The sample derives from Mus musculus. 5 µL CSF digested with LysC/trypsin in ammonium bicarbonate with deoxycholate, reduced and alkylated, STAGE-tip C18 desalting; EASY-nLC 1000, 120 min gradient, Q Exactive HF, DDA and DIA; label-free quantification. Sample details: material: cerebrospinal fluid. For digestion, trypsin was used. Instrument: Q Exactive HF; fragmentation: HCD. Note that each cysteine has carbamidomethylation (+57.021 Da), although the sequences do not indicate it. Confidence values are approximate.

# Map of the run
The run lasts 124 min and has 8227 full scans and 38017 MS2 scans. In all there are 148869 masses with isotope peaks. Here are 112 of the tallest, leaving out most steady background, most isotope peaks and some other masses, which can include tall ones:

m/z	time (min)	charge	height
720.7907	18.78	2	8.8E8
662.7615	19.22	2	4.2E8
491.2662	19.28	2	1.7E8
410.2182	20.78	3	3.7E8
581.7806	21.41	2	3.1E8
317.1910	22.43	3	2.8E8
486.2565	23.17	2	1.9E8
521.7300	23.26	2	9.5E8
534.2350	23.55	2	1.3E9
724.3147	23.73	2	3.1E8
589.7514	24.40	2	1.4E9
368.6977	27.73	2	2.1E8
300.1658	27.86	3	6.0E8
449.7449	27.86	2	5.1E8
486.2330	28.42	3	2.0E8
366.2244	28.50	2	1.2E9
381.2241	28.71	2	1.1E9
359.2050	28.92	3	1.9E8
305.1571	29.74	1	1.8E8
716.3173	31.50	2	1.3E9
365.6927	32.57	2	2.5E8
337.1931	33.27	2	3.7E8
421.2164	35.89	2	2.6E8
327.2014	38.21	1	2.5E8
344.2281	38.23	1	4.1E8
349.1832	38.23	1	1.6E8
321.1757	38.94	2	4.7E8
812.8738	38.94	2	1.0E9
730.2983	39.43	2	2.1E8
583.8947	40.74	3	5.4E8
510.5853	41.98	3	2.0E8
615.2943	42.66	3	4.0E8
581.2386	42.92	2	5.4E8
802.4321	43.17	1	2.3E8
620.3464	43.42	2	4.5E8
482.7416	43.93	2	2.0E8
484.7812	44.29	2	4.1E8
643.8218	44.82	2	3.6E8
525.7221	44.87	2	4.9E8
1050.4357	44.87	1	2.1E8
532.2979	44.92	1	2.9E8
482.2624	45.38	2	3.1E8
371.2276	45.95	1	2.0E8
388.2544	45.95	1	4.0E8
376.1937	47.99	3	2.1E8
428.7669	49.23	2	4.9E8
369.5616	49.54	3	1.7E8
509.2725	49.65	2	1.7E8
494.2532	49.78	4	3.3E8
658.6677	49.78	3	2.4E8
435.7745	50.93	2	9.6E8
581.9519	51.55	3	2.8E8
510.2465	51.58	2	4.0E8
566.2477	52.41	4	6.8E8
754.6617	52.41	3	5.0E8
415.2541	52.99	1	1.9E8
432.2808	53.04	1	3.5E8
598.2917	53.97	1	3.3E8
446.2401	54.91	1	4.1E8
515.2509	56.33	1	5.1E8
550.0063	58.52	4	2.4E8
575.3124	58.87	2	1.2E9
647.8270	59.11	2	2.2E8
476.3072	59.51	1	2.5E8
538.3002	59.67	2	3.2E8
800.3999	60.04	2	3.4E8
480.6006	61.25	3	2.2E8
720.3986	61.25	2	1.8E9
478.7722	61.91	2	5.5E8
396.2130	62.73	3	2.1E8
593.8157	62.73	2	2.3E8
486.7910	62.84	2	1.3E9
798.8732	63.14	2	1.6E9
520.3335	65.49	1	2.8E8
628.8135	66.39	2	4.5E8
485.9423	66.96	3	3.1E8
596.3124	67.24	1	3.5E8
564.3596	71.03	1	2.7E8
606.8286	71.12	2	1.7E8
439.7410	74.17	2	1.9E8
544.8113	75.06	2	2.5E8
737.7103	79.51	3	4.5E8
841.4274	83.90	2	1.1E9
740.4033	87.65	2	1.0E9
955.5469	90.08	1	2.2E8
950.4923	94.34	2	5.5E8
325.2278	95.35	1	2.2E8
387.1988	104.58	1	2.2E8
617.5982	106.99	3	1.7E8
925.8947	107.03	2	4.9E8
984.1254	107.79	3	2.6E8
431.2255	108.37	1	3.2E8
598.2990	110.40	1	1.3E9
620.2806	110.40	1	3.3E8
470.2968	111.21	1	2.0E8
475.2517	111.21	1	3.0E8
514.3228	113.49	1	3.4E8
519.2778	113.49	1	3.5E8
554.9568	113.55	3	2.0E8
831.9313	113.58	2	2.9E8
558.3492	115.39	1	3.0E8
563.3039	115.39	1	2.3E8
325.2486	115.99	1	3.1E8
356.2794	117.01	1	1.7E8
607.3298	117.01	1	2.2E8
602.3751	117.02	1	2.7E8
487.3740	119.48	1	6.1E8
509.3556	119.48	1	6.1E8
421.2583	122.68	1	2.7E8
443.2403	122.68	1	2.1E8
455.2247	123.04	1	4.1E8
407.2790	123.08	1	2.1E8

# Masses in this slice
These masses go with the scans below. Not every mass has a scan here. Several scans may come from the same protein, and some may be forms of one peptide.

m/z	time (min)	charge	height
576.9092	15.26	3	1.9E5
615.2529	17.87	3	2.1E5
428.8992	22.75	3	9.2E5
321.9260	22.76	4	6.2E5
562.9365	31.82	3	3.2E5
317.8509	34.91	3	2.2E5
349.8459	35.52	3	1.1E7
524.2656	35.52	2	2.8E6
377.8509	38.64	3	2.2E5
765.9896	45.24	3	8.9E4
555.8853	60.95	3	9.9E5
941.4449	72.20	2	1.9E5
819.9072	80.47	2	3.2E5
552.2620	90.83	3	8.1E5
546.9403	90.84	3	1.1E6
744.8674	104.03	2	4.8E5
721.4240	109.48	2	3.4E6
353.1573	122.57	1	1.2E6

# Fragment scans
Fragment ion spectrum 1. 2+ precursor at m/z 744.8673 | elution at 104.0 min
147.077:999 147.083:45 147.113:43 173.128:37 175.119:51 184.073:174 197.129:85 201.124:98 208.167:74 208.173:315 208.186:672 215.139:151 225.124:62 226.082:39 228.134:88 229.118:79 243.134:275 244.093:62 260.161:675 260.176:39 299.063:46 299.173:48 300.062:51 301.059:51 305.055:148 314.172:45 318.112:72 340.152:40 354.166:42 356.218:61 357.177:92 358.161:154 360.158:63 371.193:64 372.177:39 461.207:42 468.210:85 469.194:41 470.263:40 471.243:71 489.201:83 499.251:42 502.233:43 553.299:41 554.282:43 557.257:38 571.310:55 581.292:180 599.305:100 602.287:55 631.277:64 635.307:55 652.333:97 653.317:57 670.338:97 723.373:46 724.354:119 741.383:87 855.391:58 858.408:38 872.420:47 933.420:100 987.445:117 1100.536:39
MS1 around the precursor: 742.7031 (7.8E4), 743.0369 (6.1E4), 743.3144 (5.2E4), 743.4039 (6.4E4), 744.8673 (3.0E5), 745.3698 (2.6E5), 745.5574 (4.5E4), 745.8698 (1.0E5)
Peak assignments: 147.077 -> y1+ | 260.161 -> y2+ | 243.134 -> b2+ | 372.177 -> b3+ | 599.305 -> b5+ | 670.338 -> b6+ | 741.383 -> b7+ | 872.420 -> b8+ | 987.445 -> b9+ | 1100.536 -> b10+ | 371.193 -> y3-H2O+ | 225.124 -> b2-H2O+ | 354.166 -> b3-H2O+ | 468.210 -> b4-H2O+ | 469.194 -> b4-NH3+ | 581.292 -> b5-H2O+ | 652.333 -> b6-H2O+ | 653.317 -> b6-NH3+ | 723.373 -> b7-H2O+ | 724.354 -> b7-NH3+ | 855.391 -> b8-NH3+ | 215.139 -> a2+ | 571.310 -> a5+ | 201.124 -> int. DL-CO | 226.082 -> int. EN-H2O | 228.134 -> int. NL | 229.118 -> int. DL | 244.093 -> int. EN | 299.173 -> int. NLA | 318.112 -> int. AMD | 340.152 -> int. DLE-H2O | 356.218 -> int. LEL | 357.177 -> int. LEN | 358.161 -> int. DLE | 360.158 -> int. MDL | 470.263 -> int. LENL | 471.243 -> int. DLEL | 489.201 -> int. MDLE
Top hit: ELENLAAMDLELQ (99%)

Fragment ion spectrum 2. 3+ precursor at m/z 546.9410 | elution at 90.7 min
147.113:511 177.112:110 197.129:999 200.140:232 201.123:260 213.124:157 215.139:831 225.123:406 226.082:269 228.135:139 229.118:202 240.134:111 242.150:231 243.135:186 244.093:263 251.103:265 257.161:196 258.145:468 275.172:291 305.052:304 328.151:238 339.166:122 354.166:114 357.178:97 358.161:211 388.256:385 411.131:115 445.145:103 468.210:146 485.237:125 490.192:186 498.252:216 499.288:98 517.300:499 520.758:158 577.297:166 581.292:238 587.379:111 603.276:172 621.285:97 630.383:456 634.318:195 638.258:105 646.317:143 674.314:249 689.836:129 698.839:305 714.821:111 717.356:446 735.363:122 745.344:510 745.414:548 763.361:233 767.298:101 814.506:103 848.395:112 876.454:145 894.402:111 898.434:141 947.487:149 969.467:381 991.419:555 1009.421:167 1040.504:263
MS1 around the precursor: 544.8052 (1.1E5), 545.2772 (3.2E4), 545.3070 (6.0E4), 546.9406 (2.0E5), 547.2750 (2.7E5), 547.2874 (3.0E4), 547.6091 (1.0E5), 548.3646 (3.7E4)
Peak assignments: -
Top hit: unidentified

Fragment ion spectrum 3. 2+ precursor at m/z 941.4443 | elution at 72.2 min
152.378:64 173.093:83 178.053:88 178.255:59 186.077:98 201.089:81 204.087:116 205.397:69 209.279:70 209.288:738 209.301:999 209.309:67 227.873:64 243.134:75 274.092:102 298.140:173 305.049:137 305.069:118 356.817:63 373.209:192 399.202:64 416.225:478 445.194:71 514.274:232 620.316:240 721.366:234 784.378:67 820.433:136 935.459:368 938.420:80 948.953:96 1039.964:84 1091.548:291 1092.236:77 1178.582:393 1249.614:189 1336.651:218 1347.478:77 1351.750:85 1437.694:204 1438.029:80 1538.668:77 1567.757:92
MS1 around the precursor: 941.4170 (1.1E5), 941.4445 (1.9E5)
Peak assignments: 416.225 -> y4+ | 620.316 -> y6+ | 721.366 -> y7+ | 820.433 -> y8+ | 935.459 -> y9+ | 1091.548 -> y11+ | 1178.582 -> y12+ | 1249.614 -> y13+ | 1336.651 -> y14+ | 1437.694 -> y15+ | 445.194 -> b4+ | 399.202 -> y4-NH3+ | 298.140 -> b3-H2O+ | 243.134 -> int. LE
Top hit: DSLETSASGVDVTGFPSGR (99%)

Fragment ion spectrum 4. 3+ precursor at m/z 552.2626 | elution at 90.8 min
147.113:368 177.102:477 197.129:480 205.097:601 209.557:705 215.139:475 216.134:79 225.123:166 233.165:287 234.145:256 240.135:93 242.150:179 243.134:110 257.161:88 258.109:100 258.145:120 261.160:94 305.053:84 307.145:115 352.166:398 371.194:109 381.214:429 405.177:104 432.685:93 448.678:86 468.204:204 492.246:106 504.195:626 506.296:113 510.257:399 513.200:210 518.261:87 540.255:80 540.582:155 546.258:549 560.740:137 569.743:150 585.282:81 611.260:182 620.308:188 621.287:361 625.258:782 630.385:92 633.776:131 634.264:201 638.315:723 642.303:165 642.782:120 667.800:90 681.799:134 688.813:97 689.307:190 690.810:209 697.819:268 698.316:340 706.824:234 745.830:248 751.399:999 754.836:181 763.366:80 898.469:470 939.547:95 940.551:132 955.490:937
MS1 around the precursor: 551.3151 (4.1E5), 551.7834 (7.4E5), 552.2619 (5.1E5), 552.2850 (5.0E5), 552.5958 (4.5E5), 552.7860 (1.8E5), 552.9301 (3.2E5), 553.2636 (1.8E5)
Peak assignments: 147.113 -> y1+ | 630.385 -> y5+ | 585.282 -> y10++ | 642.303 -> y11++ | 706.824 -> y12++ | 763.366 -> y13++ | 243.134 -> b2+ | 257.161 -> y2-H2O+ | 258.145 -> y2-NH3+ | 697.819 -> y12-H2O++ | 698.316 -> y12-NH3++ | 225.123 -> b2-H2O+ | 215.139 -> a2+ | 546.258 -> prec-H2O+++
Top hit: ELENLAAMDLELQK with a calcium ion in place of two protons (+37.947 Da); the site is not settled (40%)

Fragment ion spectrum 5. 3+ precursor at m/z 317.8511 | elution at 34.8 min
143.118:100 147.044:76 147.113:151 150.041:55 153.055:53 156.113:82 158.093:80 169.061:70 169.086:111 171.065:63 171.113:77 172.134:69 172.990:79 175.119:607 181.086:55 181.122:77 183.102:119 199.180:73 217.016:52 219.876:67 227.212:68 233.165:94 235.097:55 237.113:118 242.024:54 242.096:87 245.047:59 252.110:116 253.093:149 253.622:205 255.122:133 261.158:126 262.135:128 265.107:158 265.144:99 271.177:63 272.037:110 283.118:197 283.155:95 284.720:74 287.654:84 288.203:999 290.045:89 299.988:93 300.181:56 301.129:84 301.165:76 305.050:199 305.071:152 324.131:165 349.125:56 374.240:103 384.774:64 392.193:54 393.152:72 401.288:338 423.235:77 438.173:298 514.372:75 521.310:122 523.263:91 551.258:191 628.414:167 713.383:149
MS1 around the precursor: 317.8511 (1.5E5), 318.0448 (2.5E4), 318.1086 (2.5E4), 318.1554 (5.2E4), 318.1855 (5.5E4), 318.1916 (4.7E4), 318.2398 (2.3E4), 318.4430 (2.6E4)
Peak assignments: 175.119 -> y1+ | 288.203 -> y2+ | 401.288 -> y3+ | 514.372 -> y4+ | 628.414 -> y5+ | 324.131 -> b3+ | 438.173 -> b4+ | 551.258 -> b5+ | 158.093 -> y1-NH3+ | 271.177 -> y2-NH3+ | 169.061 -> b2-H2O+ | 523.263 -> a5+
Top hit: ADHNLIIR (99%)

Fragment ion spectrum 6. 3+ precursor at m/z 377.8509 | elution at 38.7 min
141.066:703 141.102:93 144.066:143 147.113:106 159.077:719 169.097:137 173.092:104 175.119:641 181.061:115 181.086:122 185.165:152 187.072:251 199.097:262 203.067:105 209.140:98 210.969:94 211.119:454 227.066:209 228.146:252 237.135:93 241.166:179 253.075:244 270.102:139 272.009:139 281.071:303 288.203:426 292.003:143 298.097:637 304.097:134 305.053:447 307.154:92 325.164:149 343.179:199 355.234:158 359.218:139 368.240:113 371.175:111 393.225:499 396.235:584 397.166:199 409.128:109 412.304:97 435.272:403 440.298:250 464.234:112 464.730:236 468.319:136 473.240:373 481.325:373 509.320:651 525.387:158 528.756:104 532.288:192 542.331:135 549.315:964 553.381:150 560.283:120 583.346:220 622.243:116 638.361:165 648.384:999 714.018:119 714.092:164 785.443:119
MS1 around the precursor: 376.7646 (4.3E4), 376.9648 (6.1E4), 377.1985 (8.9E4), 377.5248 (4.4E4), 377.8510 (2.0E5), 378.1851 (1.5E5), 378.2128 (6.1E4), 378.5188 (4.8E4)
Peak assignments: 175.119 -> y1+ | 288.203 -> y2+ | 435.272 -> y3+ | 549.315 -> y4+ | 648.384 -> y5+ | 785.443 -> y6+ | 393.225 -> y6++ | 473.240 -> y7++ | 187.072 -> b2+ | 532.288 -> y4-NH3+ | 464.730 -> y7-NH3++ | 528.756 -> y8-H2O++ | 159.077 -> a2+ | 397.166 -> int. CHV
Top hit: GECHVNFIR (99%)

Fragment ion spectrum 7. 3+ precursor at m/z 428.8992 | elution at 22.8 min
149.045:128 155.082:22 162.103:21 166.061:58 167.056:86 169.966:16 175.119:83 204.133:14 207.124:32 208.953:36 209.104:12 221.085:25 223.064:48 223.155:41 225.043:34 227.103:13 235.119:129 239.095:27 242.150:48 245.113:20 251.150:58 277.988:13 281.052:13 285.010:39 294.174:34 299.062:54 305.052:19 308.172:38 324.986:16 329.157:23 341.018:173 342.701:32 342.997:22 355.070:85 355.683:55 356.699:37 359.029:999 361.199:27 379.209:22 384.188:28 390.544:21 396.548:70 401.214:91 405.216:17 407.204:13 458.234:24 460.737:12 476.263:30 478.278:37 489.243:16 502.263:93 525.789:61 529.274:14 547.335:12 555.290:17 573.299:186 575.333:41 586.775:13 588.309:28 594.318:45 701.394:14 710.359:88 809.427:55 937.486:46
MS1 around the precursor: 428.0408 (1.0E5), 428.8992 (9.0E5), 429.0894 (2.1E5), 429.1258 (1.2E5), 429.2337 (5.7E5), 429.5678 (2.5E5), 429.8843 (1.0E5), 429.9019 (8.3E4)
Peak assignments: 175.119 -> y1+ | 401.214 -> y3+ | 502.263 -> y4+ | 573.299 -> y5+ | 710.359 -> y6+ | 355.683 -> y6++ | 809.427 -> y7+ | 405.216 -> y7++ | 937.486 -> y8+ | 525.789 -> y9++ | 594.318 -> y10++ | 396.548 -> y10+++ | 235.119 -> b2+ | 476.263 -> b4+ | 575.333 -> b5+ | 356.699 -> b6++ | 384.188 -> y3-NH3+ | 555.290 -> y5-H2O+ | 460.737 -> y8-NH3++ | 207.124 -> a2+ | 547.335 -> a5+ | 308.172 -> int. VHA | 379.209 -> int. HLQ | 407.204 -> int. HATP | 478.278 -> int. HLQV
Top hit: PHLQVHATPER (99%)

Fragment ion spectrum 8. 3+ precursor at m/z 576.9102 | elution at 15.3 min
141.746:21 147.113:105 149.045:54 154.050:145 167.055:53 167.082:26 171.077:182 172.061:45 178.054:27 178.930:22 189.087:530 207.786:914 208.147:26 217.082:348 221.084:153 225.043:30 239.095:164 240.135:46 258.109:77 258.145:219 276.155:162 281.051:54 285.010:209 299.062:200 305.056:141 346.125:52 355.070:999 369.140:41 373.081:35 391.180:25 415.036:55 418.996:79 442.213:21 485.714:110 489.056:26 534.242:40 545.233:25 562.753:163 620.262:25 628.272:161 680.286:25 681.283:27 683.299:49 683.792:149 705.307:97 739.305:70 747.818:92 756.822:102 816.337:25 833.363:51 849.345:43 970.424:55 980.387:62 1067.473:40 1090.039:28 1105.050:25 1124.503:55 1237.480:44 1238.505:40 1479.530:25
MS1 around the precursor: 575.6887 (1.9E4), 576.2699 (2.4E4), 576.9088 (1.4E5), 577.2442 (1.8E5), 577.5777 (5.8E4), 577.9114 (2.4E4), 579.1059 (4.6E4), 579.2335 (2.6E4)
Peak assignments: 147.113 -> y1+ | 276.155 -> y2+ | 391.180 -> y3+ | 705.307 -> y6+ | 833.363 -> y7+ | 970.424 -> y8+ | 485.714 -> y8++ | 1067.473 -> y9+ | 534.242 -> y9++ | 1124.503 -> y10+ | 562.753 -> y10++ | 628.272 -> y11++ | 756.822 -> y13++ | 217.082 -> b2+ | 346.125 -> b3+ | 258.145 -> y2-H2O+ | 816.337 -> y7-NH3+ | 1238.505 -> y11-NH3+ | 683.299 -> y12-H2O++ | 683.792 -> y12-NH3++ | 747.818 -> y13-H2O++ | 189.087 -> a2+
Top hit: SEEQMGPHQEANDEK (99%)

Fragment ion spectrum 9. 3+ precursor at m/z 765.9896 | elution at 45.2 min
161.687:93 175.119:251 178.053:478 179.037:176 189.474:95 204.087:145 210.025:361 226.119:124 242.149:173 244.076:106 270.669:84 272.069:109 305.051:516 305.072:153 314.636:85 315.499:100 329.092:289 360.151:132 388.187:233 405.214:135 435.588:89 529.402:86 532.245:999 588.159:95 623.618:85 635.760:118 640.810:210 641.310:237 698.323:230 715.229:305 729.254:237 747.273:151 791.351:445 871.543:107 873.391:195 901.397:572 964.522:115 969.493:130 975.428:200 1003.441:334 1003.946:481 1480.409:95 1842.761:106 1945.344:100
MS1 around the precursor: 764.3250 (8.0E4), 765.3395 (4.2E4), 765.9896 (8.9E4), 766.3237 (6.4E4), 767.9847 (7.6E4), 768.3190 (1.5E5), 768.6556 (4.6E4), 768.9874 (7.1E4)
Peak assignments: 175.119 -> y1+ | 640.810 -> y10++ | 698.323 -> y11++ | 791.351 -> y13++ | 901.397 -> y15++ | 1003.441 -> y17++ | 272.069 -> b2-H2O+ | 329.092 -> b3-H2O+ | 641.310 -> y10++ iso1 | 1003.946 -> y17++ iso1
Top hit: ECGFGYGEDAQCVPCRPHR selected as M+1 (90%)

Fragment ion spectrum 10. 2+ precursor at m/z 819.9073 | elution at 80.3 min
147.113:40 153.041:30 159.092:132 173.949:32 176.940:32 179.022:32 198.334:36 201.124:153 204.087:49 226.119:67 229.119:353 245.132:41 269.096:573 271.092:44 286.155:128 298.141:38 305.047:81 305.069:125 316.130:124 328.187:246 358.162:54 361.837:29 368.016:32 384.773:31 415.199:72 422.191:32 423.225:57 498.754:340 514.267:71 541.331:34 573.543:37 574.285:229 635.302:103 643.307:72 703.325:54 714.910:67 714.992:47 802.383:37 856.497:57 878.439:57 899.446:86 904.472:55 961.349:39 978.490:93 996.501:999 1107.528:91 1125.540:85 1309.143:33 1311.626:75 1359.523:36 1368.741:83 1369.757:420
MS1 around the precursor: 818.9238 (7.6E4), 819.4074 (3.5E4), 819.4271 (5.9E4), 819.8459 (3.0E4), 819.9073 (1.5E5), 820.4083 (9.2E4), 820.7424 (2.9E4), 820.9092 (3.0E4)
Peak assignments: 147.113 -> y1+ | 574.285 -> y5+ | 703.325 -> y6+ | 802.383 -> y7+ | 899.446 -> y8+ | 996.501 -> y9+ | 498.754 -> y9++ | 1125.540 -> y10+ | 1311.626 -> y11+ | 229.119 -> b2+ | 328.187 -> b3+ | 514.267 -> b4+ | 643.307 -> b5+ | 978.490 -> y9-H2O+ | 1107.528 -> y10-H2O+ | 201.124 -> a2+ | 286.155 -> int. VW | 316.130 -> int. WE | 415.199 -> int. VWE | 423.225 -> int. EPPV | 635.302 -> int. PPVEPD | 159.092 -> imm W
Top hit: DIVWEPPVEPDNTK (99%)

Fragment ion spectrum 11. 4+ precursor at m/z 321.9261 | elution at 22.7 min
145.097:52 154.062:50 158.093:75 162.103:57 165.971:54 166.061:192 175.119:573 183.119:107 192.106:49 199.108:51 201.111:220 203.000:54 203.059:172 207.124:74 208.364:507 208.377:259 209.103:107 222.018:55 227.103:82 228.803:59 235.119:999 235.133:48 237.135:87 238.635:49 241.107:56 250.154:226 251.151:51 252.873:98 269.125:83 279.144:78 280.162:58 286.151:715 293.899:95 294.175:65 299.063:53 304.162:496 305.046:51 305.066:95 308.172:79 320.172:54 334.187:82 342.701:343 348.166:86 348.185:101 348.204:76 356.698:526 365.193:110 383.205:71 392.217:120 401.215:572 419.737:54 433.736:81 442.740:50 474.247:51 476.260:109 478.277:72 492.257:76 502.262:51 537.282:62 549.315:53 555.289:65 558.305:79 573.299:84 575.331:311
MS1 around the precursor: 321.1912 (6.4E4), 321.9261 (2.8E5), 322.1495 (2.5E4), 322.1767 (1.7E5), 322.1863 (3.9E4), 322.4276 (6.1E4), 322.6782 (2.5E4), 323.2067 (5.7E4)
The same neutral mass as scan 7, in a different charge state and at about the same time. The peaks in common include that scan's b2+, b4+, b5+, b6++, y1+, y3+, y4+ and y5+.
Peak assignments: 175.119 -> y1+ | 304.162 -> y2+ | 401.215 -> y3+ | 201.111 -> y3++ | 502.262 -> y4+ | 573.299 -> y5+ | 235.119 -> b2+ | 348.204 -> b3+ | 476.260 -> b4+ | 238.635 -> b4++ | 575.331 -> b5+ | 356.698 -> b6++ | 392.217 -> b7++ | 442.740 -> b8++ | 158.093 -> y1-NH3+ | 286.151 -> y2-H2O+ | 383.205 -> y3-H2O+ | 192.106 -> y3-H2O++ | 555.289 -> y5-H2O+ | 558.305 -> b5-NH3+ | 348.185 -> b6-NH3++ | 433.736 -> b8-H2O++ | 207.124 -> a2+ | 199.108 -> int. TP | 209.103 -> int. HA | 227.103 -> int. PE | 237.135 -> int. VH | 251.151 -> int. HL | 308.172 -> int. VHA | 365.193 -> int. QVH | 478.277 -> int. HLQV
Top hit: PHLQVHATPER (99%)

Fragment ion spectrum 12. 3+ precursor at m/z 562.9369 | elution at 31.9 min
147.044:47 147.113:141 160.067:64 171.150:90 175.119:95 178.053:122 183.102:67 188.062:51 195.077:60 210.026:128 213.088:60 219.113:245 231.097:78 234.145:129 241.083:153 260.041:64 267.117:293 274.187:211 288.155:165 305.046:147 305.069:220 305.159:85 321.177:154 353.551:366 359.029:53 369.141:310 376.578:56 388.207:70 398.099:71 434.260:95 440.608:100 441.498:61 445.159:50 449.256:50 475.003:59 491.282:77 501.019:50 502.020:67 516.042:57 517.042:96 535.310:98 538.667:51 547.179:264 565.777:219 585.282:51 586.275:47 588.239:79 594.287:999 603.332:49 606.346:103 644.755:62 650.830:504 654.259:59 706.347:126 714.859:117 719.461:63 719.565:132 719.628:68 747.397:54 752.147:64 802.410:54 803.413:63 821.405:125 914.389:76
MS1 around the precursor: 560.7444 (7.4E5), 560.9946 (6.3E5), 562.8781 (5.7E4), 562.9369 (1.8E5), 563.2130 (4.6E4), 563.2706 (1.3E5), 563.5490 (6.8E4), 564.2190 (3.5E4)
Peak assignments: 175.119 -> y1+ | 274.187 -> y2+ | 388.207 -> y6++ | 565.777 -> y9++ | 594.287 -> y10++ | 650.830 -> y11++ | 714.859 -> y12++ | 585.282 -> y10-H2O++ | 706.347 -> y12-NH3++ | 241.083 -> b2-H2O+ | 369.141 -> b3-H2O+ | 231.097 -> a2+
Top hit: EEQLGPEESREEVR (99%)

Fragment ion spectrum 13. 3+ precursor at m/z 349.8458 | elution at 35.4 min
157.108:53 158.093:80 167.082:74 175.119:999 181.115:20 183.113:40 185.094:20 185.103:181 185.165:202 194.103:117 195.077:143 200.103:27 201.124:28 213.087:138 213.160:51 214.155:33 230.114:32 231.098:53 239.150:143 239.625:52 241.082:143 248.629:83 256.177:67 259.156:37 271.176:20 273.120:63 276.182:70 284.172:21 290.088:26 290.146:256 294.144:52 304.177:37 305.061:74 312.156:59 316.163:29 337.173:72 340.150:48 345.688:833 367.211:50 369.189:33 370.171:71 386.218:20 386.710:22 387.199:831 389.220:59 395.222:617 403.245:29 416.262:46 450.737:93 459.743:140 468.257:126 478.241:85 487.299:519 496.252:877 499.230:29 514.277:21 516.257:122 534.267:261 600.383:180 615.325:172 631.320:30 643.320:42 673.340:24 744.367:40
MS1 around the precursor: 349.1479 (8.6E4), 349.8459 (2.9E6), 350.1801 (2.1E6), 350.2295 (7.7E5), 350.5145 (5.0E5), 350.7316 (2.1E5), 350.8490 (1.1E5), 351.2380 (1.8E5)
Peak assignments: 175.119 -> y1+ | 290.146 -> y2+ | 387.199 -> y3+ | 194.103 -> y3++ | 534.267 -> y4+ | 345.688 -> y5++ | 395.222 -> y6++ | 459.743 -> y7++ | 157.108 -> y1-H2O+ | 158.093 -> y1-NH3+ | 273.120 -> y2-NH3+ | 369.189 -> y3-H2O+ | 370.171 -> y3-NH3+ | 516.257 -> y4-H2O+ | 673.340 -> y5-NH3+ | 337.173 -> y5-NH3++ | 386.218 -> y6-H2O++ | 386.710 -> y6-NH3++ | 450.737 -> y7-H2O++ | 241.082 -> b2-H2O+ | 340.150 -> b3-H2O+ | 496.252 -> b4-H2O+ | 248.629 -> b4-H2O++ | 643.320 -> b5-H2O+ | 231.098 -> a2+ | 185.094 -> int. PD-CO | 213.087 -> int. PD | 256.177 -> int. VR | 276.182 -> int. RF-CO | 304.177 -> int. RF | 403.245 -> int. VRF
Top hit: EEVRFPDR (99%)

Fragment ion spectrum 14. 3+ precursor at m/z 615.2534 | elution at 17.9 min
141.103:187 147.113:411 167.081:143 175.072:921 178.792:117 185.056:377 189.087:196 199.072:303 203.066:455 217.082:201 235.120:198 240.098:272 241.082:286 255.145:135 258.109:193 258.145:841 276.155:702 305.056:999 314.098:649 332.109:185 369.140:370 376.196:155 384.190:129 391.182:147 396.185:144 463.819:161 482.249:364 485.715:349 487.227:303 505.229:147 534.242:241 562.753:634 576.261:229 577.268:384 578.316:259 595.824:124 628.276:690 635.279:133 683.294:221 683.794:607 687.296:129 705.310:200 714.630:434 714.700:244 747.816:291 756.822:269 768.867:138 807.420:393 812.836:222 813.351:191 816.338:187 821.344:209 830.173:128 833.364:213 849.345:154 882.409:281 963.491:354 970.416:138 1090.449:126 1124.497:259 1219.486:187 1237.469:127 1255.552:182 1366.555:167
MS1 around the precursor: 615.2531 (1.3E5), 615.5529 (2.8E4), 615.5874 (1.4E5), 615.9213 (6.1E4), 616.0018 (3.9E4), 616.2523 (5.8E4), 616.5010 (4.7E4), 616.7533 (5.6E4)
Against scan 8, the neutral mass is about 115.03 Da heavier. Recurring here: scan 8's y7+, y8+, y8++, y9++, y10+, y10++, y11++ and y13++. Moved by the same mass: that scan's b2+ to 332.109 (b3+ here).
Peak assignments: 147.113 -> y1+ | 276.155 -> y2+ | 391.182 -> y3+ | 505.229 -> y4+ | 576.261 -> y5+ | 705.310 -> y6+ | 833.364 -> y7+ | 970.416 -> y8+ | 485.715 -> y8++ | 534.242 -> y9++ | 1124.497 -> y10+ | 562.753 -> y10++ | 628.276 -> y11++ | 756.822 -> y13++ | 821.344 -> y14++ | 203.066 -> b2+ | 332.109 -> b3+ | 258.145 -> y2-H2O+ | 687.296 -> y6-H2O+ | 816.338 -> y7-NH3+ | 683.294 -> y12-H2O++ | 683.794 -> y12-NH3++ | 747.816 -> y13-H2O++ | 812.836 -> y14-NH3++ | 185.056 -> b2-H2O+ | 314.098 -> b3-H2O+ | 175.072 -> a2+ | 189.087 -> int. SE-CO | 199.072 -> int. SE-H2O | 217.082 -> int. SE | 235.120 -> int. PH | 240.098 -> int. EQ-H2O | 258.109 -> int. EQ
Top hit: DSEEQMGPHQEANDEK (99%)

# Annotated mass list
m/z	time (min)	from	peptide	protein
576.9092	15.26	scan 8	SEEQMGPHQEANDEK	Chgb
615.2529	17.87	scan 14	DSEEQMGPHQEANDEK	Chgb
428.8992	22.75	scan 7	PHLQVHATPER	Itih4
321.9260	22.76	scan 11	PHLQVHATPER	Itih4
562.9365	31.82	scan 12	EEQLGPEESREEVR	Chgb
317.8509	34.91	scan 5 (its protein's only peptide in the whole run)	ADHNLIIR	Unc5d (rests on one peptide)
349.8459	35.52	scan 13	EEVRFPDR	Chgb
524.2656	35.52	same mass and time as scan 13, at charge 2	EEVRFPDR	Chgb
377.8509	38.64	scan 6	GECHVNFIR	Manba
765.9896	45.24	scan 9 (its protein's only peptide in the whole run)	ECGFGYGEDAQCVPCRPHR selected as M+1	Tnfrsf19 (rests on one peptide)
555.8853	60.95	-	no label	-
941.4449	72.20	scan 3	DSLETSASGVDVTGFPSGR	Acan
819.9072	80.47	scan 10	DIVWEPPVEPDNTK	Itih4
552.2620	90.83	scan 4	ELENLAAMDLELQK with a calcium ion in place of two protons (+37.947 Da) (unlocalised) (only a guess)	Chgb, if the peptide is right
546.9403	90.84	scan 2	no label	-
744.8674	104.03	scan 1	ELENLAAMDLELQ	Chgb
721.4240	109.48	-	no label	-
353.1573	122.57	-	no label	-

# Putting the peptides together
- Scans 1, 8, 12, 13 and 14: 5 peptides of Secretogranin-1 (Chgb, P16014). These scans cover residues 485-502, 625-640 and 655-667 of its 677 residues. Scan 4 may belong here too.
- Scans 7, 10 and 11: 2 peptides of Inter alpha-trypsin inhibitor, heavy chain 4 (Itih4, A6X935). These scans cover residues 802-812 and 893-906 of its 942 residues.